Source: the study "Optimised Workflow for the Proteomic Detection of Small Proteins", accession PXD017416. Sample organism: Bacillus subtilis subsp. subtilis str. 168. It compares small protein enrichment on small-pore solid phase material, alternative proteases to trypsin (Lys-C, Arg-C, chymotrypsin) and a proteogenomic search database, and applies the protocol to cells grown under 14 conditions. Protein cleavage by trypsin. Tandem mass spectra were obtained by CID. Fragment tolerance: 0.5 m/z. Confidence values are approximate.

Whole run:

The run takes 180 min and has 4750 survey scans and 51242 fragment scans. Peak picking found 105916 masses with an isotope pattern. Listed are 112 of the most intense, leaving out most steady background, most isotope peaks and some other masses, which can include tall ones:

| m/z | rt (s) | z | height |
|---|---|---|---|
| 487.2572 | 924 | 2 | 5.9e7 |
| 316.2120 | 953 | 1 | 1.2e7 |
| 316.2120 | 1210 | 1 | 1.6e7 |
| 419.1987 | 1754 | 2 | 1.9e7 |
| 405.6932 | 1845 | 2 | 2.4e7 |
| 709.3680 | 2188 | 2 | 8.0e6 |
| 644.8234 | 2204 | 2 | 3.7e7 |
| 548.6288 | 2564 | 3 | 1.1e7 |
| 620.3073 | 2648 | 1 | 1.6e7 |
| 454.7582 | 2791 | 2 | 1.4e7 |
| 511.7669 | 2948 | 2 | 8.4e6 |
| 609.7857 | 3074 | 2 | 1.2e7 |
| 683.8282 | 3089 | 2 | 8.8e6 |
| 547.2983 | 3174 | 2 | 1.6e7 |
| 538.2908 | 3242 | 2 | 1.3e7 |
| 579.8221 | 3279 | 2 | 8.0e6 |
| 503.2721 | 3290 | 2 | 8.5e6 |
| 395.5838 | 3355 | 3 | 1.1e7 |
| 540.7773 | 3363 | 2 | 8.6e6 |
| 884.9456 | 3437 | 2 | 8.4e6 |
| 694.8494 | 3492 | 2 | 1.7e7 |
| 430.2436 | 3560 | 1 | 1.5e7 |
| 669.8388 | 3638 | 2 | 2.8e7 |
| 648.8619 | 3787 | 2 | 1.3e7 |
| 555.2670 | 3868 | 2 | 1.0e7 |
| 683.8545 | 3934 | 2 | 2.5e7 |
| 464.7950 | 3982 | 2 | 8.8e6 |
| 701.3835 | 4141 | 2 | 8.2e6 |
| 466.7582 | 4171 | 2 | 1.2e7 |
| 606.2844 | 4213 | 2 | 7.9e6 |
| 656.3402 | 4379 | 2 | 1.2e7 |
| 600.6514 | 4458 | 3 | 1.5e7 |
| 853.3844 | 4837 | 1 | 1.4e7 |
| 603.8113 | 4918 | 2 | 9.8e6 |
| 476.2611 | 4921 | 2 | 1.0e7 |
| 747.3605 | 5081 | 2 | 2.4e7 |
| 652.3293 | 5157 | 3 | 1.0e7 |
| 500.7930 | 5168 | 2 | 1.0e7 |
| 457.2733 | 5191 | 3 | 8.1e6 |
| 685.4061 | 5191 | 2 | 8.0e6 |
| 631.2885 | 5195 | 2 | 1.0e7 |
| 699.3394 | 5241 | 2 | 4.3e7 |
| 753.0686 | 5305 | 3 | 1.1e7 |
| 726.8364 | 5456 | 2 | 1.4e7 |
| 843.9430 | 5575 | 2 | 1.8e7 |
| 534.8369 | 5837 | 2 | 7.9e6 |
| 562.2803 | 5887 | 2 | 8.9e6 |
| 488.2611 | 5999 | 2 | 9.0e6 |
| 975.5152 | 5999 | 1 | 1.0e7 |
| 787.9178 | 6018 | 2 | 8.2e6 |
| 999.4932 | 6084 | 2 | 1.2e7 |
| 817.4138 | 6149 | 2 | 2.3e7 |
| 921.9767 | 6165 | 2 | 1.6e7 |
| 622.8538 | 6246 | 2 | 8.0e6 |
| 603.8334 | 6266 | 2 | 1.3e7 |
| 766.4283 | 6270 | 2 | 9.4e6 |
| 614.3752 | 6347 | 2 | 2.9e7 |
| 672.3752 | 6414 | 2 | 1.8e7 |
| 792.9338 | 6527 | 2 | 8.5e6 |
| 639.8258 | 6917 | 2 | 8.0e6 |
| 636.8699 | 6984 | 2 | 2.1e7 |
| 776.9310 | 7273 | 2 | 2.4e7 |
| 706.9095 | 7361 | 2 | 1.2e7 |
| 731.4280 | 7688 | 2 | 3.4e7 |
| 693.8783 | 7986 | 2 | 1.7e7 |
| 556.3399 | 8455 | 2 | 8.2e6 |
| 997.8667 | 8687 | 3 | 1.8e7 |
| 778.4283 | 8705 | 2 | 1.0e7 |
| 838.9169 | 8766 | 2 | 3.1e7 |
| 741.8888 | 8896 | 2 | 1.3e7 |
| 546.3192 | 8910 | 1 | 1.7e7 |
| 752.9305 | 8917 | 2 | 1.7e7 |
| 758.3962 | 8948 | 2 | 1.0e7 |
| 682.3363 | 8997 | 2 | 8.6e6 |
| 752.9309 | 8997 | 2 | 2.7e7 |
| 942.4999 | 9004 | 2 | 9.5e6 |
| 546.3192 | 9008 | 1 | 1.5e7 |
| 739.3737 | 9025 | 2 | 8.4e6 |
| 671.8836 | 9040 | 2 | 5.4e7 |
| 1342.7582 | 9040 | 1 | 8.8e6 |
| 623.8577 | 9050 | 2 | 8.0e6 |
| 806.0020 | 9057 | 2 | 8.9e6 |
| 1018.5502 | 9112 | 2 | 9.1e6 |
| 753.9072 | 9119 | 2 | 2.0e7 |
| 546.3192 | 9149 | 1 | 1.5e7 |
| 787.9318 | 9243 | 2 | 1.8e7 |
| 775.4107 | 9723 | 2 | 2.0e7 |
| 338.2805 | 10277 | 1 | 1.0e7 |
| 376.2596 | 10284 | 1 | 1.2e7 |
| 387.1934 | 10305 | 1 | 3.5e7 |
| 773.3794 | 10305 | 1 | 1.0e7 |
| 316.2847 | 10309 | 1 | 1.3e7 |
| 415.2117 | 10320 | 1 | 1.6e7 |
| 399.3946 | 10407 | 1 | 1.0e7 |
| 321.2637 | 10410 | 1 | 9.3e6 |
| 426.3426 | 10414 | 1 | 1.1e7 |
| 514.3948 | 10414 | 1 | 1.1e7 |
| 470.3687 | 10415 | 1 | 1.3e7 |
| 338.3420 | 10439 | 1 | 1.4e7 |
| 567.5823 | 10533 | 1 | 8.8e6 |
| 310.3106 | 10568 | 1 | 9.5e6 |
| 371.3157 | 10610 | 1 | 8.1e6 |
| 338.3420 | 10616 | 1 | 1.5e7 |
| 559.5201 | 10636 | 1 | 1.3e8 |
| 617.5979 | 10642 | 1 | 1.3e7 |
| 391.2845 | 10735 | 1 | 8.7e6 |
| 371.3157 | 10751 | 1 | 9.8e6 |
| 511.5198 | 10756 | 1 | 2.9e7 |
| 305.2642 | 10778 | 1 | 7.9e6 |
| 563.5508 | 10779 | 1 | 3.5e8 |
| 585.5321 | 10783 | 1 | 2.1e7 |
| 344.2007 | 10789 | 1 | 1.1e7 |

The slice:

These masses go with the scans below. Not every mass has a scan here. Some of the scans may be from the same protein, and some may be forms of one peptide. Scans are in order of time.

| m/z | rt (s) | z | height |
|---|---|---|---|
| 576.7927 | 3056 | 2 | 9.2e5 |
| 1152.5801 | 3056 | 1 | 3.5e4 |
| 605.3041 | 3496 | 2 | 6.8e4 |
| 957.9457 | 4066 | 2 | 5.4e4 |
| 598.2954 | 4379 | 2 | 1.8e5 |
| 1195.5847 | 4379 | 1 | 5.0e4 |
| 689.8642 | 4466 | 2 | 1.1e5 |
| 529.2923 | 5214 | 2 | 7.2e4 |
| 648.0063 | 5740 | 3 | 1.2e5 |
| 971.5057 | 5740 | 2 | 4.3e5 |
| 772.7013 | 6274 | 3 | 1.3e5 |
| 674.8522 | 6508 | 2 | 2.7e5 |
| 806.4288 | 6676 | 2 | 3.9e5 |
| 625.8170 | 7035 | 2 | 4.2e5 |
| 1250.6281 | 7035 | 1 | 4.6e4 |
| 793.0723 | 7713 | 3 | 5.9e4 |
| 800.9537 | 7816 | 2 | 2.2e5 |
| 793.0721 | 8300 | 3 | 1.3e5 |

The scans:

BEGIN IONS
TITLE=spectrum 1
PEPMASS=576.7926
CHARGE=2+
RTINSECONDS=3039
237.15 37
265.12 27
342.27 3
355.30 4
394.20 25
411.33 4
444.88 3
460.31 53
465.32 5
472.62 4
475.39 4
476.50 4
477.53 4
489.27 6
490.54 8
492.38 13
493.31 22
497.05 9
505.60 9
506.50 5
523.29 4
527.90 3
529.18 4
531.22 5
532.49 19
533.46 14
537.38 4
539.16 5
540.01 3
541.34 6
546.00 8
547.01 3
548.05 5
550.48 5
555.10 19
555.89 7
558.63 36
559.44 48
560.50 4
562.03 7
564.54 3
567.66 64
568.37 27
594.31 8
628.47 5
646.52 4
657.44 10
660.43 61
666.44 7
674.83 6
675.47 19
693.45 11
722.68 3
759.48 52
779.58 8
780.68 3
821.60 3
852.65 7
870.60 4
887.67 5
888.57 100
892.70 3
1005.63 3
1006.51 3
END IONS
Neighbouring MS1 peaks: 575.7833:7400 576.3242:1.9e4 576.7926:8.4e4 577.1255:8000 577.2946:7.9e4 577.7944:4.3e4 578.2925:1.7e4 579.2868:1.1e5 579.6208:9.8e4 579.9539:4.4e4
Best candidate: TYEVTVPTDK
Assignment confidence: 99%
Peak identities: {"a2": 237.15, "b2": 265.12, "b3": 394.20, "y8++": 444.88, "y4": 460.31, "a4": 465.32, "b4-H2O": 475.39, "b4": 493.31, "y5-H2O": 541.34, "y5": 559.44, "y5 M+1": 560.50, "prec-H2O++": 567.66, "b5": 594.31, "y6": 660.43, "b6-H2O": 675.47, "b6": 693.45, "y7": 759.48, "y8-H2O": 870.60, "y8": 888.57, "b9": 1006.51}

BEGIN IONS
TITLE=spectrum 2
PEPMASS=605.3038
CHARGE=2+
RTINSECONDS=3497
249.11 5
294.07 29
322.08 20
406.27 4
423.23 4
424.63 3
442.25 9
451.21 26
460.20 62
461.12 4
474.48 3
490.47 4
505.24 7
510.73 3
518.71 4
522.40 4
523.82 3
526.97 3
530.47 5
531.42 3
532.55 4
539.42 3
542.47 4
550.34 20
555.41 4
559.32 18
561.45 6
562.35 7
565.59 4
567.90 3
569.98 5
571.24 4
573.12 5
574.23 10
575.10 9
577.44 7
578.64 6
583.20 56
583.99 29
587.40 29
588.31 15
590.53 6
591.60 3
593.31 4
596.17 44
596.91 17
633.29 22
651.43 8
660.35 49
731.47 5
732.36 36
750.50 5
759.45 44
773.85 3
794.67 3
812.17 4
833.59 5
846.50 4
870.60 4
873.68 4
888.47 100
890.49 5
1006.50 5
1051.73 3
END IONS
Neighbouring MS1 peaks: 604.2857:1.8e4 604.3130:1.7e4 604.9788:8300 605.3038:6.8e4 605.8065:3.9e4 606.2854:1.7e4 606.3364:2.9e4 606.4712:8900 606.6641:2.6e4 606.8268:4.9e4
Against scan 1, this peptide measures about 57.02 Da heavier. Shared peaks include that scan's y4, y5, y6, y7 and y8. Shifted by that mass: scan 1's b2 to 322.08, b3 to 451.21, b4 to 550.34, b5 to 651.43, b6 to 750.50.
Best candidate: [Carbamidomethyl]-TYEVTVPTDK
Assignment confidence: 80%
Peak identities: {"a2": 294.07, "b2": 322.08, "a3": 423.23, "y4-H2O": 442.25, "b3": 451.21, "y4": 460.20, "y4 M+1": 461.12, "b4": 550.34, "y5": 559.32, "prec-H2O++": 596.17, "b5-H2O": 633.29, "b5": 651.43, "y6": 660.35, "b6-H2O": 732.36, "b6": 750.50, "y7": 759.45, "y8": 888.47}

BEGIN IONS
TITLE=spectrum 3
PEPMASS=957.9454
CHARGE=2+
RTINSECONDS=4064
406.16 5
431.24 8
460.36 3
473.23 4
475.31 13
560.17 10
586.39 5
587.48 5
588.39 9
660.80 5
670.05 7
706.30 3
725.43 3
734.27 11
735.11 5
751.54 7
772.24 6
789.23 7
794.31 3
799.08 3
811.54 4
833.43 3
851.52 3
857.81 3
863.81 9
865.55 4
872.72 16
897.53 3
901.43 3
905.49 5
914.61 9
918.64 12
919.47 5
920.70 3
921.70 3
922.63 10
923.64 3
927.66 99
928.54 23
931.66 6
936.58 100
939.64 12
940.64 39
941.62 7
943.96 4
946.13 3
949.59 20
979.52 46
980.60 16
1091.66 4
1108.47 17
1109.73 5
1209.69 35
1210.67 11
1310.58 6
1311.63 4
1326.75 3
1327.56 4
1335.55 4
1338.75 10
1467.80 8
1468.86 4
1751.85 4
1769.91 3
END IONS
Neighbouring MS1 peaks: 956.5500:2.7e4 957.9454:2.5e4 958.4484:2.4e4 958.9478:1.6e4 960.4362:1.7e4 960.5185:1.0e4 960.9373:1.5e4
Best candidate: unknown

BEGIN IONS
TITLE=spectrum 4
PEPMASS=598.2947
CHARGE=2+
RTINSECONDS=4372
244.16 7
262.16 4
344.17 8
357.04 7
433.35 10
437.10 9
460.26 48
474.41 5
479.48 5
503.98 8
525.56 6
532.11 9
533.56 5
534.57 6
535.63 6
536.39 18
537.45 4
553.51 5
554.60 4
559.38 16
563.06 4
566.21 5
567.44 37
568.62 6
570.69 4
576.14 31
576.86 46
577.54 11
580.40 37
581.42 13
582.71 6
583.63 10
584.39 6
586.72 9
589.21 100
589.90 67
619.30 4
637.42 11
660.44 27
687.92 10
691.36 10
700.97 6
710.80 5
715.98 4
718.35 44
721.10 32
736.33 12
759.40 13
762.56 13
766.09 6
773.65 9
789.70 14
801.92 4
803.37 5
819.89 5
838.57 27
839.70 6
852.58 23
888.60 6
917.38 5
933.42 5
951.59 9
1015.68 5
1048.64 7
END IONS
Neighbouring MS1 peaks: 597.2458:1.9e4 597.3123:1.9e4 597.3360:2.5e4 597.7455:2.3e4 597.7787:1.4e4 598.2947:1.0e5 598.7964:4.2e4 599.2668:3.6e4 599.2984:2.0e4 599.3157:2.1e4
Compared with scan 1, this peptide measures about 43.00 Da heavier. Recurring here: scan 1's y4, y5, y6, y7 and y8. Shifted by that mass: scan 1's b3 to 437.10, b4 to 536.39, b5 to 637.42, b6 to 736.33.
Best candidate: [Carbamyl]-TYEVTVPTDK
Assignment confidence: 85%
Peak identities: {"y2-H2O": 244.16, "y2": 262.16, "b3": 437.10, "y4": 460.26, "b4": 536.39, "b4 M+1": 537.45, "y5": 559.38, "prec-H2O++": 589.21, "b5-H2O": 619.30, "b5": 637.42, "y6": 660.44, "b6-H2O": 718.35, "b6": 736.33, "y7": 759.40, "y8": 888.60}

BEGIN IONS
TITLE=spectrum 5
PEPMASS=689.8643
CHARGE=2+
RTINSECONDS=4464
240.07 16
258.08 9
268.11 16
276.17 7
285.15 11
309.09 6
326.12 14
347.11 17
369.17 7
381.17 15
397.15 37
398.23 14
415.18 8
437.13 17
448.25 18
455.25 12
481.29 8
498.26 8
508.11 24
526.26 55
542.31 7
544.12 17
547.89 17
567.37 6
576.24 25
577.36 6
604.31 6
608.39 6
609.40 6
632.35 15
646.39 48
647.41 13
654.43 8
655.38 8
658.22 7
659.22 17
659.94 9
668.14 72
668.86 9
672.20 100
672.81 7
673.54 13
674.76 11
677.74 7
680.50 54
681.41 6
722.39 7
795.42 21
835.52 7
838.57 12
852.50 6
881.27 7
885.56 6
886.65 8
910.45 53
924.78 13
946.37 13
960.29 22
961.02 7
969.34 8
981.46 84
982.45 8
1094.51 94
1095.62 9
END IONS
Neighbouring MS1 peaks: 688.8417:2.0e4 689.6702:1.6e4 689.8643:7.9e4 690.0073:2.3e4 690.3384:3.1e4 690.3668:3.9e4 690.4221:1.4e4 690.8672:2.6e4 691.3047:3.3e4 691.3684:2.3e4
Best candidate: K[Carbamyl]IIADYEQDLK
Assignment confidence: 70%
Runners-up: [Carbamyl]-KIIADYEQDLK, 20%
Too few site-determining ions to place the modification firmly.
Peak identities for the first candidate: {"b2-NH3": 268.11, "b2": 285.15, "b3-NH3": 381.17, "y9++": 547.89, "b5-NH3": 567.37, "y10++": 604.31, "y5": 632.35, "prec-H2O++": 680.50, "y6": 795.42, "y7": 910.45, "y8": 981.46, "y8 M+1": 982.45, "y9": 1094.51, "y9 M+1": 1095.62}

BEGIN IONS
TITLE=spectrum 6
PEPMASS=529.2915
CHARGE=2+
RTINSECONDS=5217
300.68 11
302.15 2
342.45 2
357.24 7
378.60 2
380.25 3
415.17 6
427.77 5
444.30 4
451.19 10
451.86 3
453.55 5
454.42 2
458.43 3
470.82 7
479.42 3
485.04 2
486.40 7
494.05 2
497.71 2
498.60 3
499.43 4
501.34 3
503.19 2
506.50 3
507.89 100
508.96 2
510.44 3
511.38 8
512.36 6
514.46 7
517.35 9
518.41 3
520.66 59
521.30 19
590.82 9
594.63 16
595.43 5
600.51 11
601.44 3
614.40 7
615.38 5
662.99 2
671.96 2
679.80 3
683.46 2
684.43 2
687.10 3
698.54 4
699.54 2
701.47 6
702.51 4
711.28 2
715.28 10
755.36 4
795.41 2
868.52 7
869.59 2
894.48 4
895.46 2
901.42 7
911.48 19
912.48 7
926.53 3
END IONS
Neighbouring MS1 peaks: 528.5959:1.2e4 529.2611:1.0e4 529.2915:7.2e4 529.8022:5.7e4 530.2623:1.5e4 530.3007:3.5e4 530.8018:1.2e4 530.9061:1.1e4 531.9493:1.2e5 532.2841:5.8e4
Best candidate: [Carbamyl]-LWDRSPLK
Assignment confidence: 90%
Peak identities: {"y5++": 300.68, "y3": 357.24, "y4": 444.30, "y7++": 451.19, "prec-H2O++": 520.66, "y5": 600.51, "y5 M+1": 601.44, "b4": 614.40, "b5": 701.47, "b5 M+1": 702.51, "y6": 715.28, "b7-NH3": 894.48, "b7-NH3 M+1": 895.46, "y7": 901.42, "b7": 911.48, "b7 M+1": 912.48}

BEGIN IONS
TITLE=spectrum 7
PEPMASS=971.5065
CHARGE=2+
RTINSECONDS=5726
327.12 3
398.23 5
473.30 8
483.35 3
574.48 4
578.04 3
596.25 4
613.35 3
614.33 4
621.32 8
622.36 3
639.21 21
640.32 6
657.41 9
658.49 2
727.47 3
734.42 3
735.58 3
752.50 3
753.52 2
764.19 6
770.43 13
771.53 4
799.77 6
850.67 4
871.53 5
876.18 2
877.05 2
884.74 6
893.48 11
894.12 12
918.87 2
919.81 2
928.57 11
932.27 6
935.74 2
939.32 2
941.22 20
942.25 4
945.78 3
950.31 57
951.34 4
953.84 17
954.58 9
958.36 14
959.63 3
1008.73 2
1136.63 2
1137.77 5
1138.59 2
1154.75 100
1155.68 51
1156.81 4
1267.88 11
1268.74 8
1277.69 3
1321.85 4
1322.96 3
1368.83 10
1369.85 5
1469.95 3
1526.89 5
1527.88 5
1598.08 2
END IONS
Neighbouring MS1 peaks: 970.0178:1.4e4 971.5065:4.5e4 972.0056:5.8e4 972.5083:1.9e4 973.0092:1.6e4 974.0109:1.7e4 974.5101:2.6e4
Best candidate: [Carbamyl]-ISTAGTTIPVSHISSNWK
Assignment confidence: 85%
Peak identities: {"b3-H2O": 327.12, "b4-H2O": 398.23, "b5": 473.30, "b6": 574.48, "y10++": 578.04, "y5": 621.32, "y5 M+1": 622.36, "b7-H2O": 657.41, "b7-H2O M+1": 658.49, "y6": 734.42, "y13++": 735.58, "y14++": 764.19, "b8-H2O": 770.43, "b8-H2O M+1": 771.53, "y7": 871.53, "y17++": 893.48, "y8": 958.36, "y10-H2O": 1136.63, "y10-NH3": 1137.77, "y10-NH3 M+1": 1138.59, "y10": 1154.75, "y10 M+1": 1155.68, "y11": 1267.88, "y11 M+1": 1268.74, "b13": 1321.85, "b13 M+1": 1322.96, "y12": 1368.83, "y12 M+1": 1369.85, "y13": 1469.95, "y14": 1526.89, "y14 M+1": 1527.88, "y15": 1598.08}

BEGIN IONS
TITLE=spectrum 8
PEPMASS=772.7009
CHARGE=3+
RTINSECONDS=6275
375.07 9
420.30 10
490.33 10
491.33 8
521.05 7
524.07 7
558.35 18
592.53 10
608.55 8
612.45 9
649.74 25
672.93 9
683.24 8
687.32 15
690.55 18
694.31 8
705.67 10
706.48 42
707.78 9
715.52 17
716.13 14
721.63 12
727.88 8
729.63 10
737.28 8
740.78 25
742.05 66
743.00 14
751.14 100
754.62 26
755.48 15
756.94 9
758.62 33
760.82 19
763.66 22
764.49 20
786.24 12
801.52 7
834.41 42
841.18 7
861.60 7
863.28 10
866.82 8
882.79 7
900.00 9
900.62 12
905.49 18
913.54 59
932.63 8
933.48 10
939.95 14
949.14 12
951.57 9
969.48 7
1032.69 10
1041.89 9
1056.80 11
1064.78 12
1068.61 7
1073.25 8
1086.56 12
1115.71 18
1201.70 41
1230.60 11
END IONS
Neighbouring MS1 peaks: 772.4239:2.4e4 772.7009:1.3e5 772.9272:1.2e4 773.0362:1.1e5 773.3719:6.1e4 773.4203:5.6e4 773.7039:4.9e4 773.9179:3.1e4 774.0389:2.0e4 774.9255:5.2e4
Best candidate: [Carbamyl]-EDHVYVNSVDPLAQGGTAWSK
Assignment confidence: 70%
Peak identities: {"y3": 420.30, "y11++": 558.35, "y5 or b10-H2O++": 592.53, "b5": 687.32, "y7": 706.48, "b13++": 742.05, "y8 or b15++": 834.41, "b16++": 863.28, "b7": 900.62, "y9": 905.49, "b17++": 913.54, "b18++": 949.14, "b8-H2O": 969.48, "b9-H2O": 1068.61, "b9": 1086.56, "y11": 1115.71, "b10": 1201.70, "y12": 1230.60}

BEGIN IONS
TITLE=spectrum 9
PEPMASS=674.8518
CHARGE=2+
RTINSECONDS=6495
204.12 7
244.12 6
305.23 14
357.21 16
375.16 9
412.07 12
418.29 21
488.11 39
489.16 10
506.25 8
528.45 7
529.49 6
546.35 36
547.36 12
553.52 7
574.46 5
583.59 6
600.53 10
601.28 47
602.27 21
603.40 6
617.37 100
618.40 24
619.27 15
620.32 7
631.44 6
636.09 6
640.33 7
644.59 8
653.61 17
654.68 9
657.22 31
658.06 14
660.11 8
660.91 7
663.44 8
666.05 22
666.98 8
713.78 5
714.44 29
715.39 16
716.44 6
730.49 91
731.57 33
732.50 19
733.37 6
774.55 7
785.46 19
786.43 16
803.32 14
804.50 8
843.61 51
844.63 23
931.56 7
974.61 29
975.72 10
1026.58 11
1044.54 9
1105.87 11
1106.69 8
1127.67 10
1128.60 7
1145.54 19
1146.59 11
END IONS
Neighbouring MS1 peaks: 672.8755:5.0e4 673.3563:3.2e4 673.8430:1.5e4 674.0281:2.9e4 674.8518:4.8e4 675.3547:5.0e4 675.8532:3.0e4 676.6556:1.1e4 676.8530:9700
Best candidate: ENMMLLAQLTGK
Assignment confidence: 99%
Peak identities: {"y2": 204.12, "b2": 244.12, "y3": 305.23, "b3-H2O": 357.21, "b3": 375.16, "y4": 418.29, "y9++ or b4-H2O": 488.11, "b4": 506.25, "y5-H2O": 528.45, "y5": 546.35, "y5 M+1": 547.36, "y10++": 553.52, "b5-H2O": 601.28, "y6": 617.37, "y6 M+1": 618.40, "b5": 619.27, "b5 M+1": 620.32, "prec-H2O++": 666.05, "b6-H2O": 714.44, "y7": 730.49, "y7 M+1": 731.57, "b7-H2O": 785.46, "b7": 803.32, "b7 M+1": 804.50, "y8": 843.61, "y8 M+1": 844.63, "b8": 931.56, "y9": 974.61, "y9 M+1": 975.72, "b9-H2O": 1026.58, "b9": 1044.54, "b10-H2O": 1127.67, "b10": 1145.54, "b10 M+1": 1146.59}

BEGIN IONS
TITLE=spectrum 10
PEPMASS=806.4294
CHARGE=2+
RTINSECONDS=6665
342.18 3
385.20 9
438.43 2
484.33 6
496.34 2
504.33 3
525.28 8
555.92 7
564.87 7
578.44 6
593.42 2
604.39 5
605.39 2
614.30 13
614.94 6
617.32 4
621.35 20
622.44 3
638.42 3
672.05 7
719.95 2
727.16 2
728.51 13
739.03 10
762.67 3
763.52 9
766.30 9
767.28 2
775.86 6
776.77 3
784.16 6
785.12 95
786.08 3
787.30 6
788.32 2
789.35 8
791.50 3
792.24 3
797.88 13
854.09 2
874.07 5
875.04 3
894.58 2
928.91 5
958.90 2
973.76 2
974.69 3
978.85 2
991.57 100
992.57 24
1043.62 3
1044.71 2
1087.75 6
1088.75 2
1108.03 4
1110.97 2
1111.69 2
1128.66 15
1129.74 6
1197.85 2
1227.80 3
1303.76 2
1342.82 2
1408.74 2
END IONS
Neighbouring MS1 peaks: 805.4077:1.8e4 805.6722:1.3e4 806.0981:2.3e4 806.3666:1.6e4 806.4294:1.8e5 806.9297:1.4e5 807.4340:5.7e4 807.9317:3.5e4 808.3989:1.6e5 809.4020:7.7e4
Best candidate: [Carbamyl]-LLDVHPQGAISFSGK
Assignment confidence: 90%
Peak identities: {"b3": 385.20, "b4": 484.33, "y10++": 496.34, "y5": 525.28, "y11++": 564.87, "a5": 593.42, "y12++": 614.30, "b5": 621.35, "b5 M+1": 622.44, "y6": 638.42, "y14++": 728.51, "y8": 766.30, "y8 M+1": 767.28, "y9": 894.58, "y10": 991.57, "y10 M+1": 992.57, "b10": 1087.75, "b10 M+1": 1088.75, "y11": 1128.66, "y11 M+1": 1129.74, "y12": 1227.80, "b12-H2O": 1303.76, "y13": 1342.82, "b13": 1408.74}

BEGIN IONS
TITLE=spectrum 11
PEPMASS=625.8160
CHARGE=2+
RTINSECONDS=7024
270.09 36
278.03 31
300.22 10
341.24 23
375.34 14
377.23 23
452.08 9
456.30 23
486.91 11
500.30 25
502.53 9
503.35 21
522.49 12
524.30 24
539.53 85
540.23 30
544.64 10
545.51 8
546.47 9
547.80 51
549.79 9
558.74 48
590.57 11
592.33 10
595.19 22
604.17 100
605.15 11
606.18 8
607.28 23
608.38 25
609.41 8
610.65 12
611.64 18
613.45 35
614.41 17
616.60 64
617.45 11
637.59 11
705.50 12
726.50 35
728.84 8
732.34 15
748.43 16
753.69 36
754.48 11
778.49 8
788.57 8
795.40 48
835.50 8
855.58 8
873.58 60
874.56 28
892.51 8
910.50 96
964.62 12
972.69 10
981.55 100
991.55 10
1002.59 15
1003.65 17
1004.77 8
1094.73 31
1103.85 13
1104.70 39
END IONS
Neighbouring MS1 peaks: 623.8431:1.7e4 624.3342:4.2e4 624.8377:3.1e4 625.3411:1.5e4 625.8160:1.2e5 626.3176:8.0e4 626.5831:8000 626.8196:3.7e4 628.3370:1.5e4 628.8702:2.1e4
Best candidate: [Carbamyl]-IIADYEQDLK
Assignment confidence: 85%
Peak identities: {"b2": 270.09, "b3": 341.24, "y3": 375.34, "b4": 456.30, "y4": 503.35, "y9++": 547.80, "prec-H2O++": 616.60, "b6": 748.43, "y6-NH3": 778.49, "y6": 795.40, "y7-H2O": 892.51, "y7": 910.50, "y8": 981.55, "b8": 991.55, "y9": 1094.73, "b9": 1104.70}

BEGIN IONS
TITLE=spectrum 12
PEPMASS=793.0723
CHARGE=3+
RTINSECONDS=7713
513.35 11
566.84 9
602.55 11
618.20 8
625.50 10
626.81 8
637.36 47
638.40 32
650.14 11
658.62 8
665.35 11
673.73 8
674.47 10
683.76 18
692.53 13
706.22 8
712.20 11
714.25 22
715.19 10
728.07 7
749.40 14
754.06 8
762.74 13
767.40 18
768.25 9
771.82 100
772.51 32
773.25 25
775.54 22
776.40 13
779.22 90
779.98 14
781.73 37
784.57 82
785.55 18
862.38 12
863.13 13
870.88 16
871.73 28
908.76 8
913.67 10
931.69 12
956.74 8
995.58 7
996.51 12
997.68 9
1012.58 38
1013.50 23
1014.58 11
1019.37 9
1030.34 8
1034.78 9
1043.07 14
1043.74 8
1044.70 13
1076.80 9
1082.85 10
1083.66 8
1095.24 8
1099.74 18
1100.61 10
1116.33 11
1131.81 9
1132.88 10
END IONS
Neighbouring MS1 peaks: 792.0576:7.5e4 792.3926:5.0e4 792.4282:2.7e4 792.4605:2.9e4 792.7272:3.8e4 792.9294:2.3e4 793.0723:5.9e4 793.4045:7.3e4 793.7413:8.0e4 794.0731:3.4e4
Best candidate: LLDVHPQGAISFSGK[Carbamyl]FPDMFK
Assignment confidence: 90%
Peak identities: {"y5": 637.36, "b14++": 712.20, "y6-NH3": 767.40, "y6-NH3 M+1": 768.25, "a7": 775.54, "y6": 784.57, "b9": 931.69, "y8-NH3": 995.58, "y8": 1012.58, "y8 M+1": 1013.50, "b10": 1044.70, "y9": 1099.74, "y9 M+1": 1100.61, "b20++": 1116.33, "b11": 1131.81, "y20++": 1132.88}

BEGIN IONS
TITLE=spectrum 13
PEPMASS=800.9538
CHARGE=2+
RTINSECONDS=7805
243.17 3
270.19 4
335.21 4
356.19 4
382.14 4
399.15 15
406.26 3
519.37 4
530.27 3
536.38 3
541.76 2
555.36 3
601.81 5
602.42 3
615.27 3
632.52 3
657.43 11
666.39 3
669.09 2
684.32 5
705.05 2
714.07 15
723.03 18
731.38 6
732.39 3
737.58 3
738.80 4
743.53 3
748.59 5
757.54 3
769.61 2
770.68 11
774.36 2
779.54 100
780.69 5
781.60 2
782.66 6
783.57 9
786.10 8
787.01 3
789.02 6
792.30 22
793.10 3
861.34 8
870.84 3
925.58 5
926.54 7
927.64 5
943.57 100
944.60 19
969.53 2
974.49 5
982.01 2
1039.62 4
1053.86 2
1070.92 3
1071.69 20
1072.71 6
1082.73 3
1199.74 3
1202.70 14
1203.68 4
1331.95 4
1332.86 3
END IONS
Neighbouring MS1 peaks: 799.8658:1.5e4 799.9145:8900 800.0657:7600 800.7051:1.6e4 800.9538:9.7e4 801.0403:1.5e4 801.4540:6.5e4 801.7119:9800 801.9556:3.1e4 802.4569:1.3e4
Best candidate: [Carbamyl]-ILEMKPDVILASTK
Assignment confidence: 90%
Peak identities: {"b2": 270.19, "y3": 335.21, "b3": 399.15, "y4": 406.26, "y5": 519.37, "b4": 530.27, "y10++": 536.38, "y11++": 601.81, "y6": 632.52, "y12-H2O++": 657.43, "y12++": 666.39, "y13-H2O++": 714.07, "y13++": 723.03, "prec-H2O++": 792.30, "y9-H2O": 925.58, "y9-NH3": 926.54, "y9-NH3 M+1": 927.64, "y9": 943.57, "y9 M+1": 944.60, "b8": 969.53, "y10": 1071.69, "y10 M+1": 1072.71, "b9": 1082.73, "y11": 1202.70, "y11 M+1": 1203.68}

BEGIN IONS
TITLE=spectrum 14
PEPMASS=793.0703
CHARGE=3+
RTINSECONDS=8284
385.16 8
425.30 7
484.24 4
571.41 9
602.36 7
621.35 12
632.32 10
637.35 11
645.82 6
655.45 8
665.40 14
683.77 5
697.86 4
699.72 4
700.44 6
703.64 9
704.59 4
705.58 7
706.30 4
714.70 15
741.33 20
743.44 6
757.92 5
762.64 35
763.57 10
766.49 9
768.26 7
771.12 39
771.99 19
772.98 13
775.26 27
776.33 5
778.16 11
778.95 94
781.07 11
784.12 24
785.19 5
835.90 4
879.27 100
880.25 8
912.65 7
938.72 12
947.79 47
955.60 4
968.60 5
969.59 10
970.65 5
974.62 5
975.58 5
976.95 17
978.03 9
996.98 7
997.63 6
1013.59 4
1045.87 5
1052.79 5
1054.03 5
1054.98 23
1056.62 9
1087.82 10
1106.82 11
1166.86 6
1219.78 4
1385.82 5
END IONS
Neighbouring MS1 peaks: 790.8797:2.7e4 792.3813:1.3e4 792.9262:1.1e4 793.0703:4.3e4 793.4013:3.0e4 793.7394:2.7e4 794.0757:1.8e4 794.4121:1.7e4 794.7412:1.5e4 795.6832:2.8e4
Against scan 10, this peptide measures about 765.34 Da heavier. Shared peaks include that scan's b3, b4, b5 and b10. Shifted by that mass, divided by the ion's charge: that scan's y10++ to 879.27 (y16++ here), y11++ to 947.79 (y17++ here), y12++ to 996.98 (y18++ here).
Best candidate: [Carbamyl]-LLDVHPQGAISFSGKFPDMFK
Assignment confidence: 80%
Peak identities: {"b3": 385.16, "y3": 425.30, "b4": 484.24, "y10++": 602.36, "b5": 621.35, "y17+++": 632.32, "y5": 637.35, "y11++": 645.82, "y18+++": 665.40, "b6-H2O": 700.44, "y19+++": 703.64, "y20+++": 741.33, "y14++ or y6-H2O": 766.49, "y16++": 879.27, "y7": 912.65, "y17-H2O++": 938.72, "y17++": 947.79, "y8": 969.59, "y8 M+1": 970.65, "b9": 974.62, "b18++": 976.95, "y18++": 996.98, "y19++": 1054.98, "y9": 1056.62, "b10": 1087.82}

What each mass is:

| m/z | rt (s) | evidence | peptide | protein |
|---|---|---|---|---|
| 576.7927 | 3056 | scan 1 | TYEVTVPTDK | feuA |
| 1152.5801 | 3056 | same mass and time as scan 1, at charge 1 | TYEVTVPTDK | feuA |
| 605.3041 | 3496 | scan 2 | [Carbamidomethyl]-TYEVTVPTDK (uncertain) | feuA, if the peptide is right |
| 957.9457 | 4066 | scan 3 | not assigned | - |
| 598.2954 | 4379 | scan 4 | [Carbamyl]-TYEVTVPTDK | feuA |
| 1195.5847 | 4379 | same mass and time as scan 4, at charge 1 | [Carbamyl]-TYEVTVPTDK | feuA |
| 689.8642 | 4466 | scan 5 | K[Carbamyl]IIADYEQDLK (site uncertain) | feuA |
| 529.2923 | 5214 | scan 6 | [Carbamyl]-LWDRSPLK | yuxL |
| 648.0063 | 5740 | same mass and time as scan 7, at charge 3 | [Carbamyl]-ISTAGTTIPVSHISSNWK | feuA |
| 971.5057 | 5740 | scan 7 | [Carbamyl]-ISTAGTTIPVSHISSNWK | feuA |
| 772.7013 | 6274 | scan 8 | [Carbamyl]-EDHVYVNSVDPLAQGGTAWSK (uncertain) | feuA, if the peptide is right |
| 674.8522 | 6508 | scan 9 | ENMMLLAQLTGK | feuA |
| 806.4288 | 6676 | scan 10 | [Carbamyl]-LLDVHPQGAISFSGK | feuA |
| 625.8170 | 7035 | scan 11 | [Carbamyl]-IIADYEQDLK | feuA |
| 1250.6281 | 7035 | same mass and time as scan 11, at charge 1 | [Carbamyl]-IIADYEQDLK | feuA |
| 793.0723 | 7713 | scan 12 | LLDVHPQGAISFSGK[Carbamyl]FPDMFK | feuA |
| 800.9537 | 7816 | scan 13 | [Carbamyl]-ILEMKPDVILASTK | feuA |
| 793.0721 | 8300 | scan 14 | [Carbamyl]-LLDVHPQGAISFSGKFPDMFK (uncertain) | feuA, if the peptide is right |

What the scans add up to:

- Scans 1, 4, 5, 7, 9, 10, 11, 12 and 13: 8 peptides of Iron-uptake system-binding protein (feuA, P40409). These scans cover residues 47-56, 71-91, 111-124, 133-162 and 168-178 of its 317 residues. Scans 2, 8 and 14 may belong here too.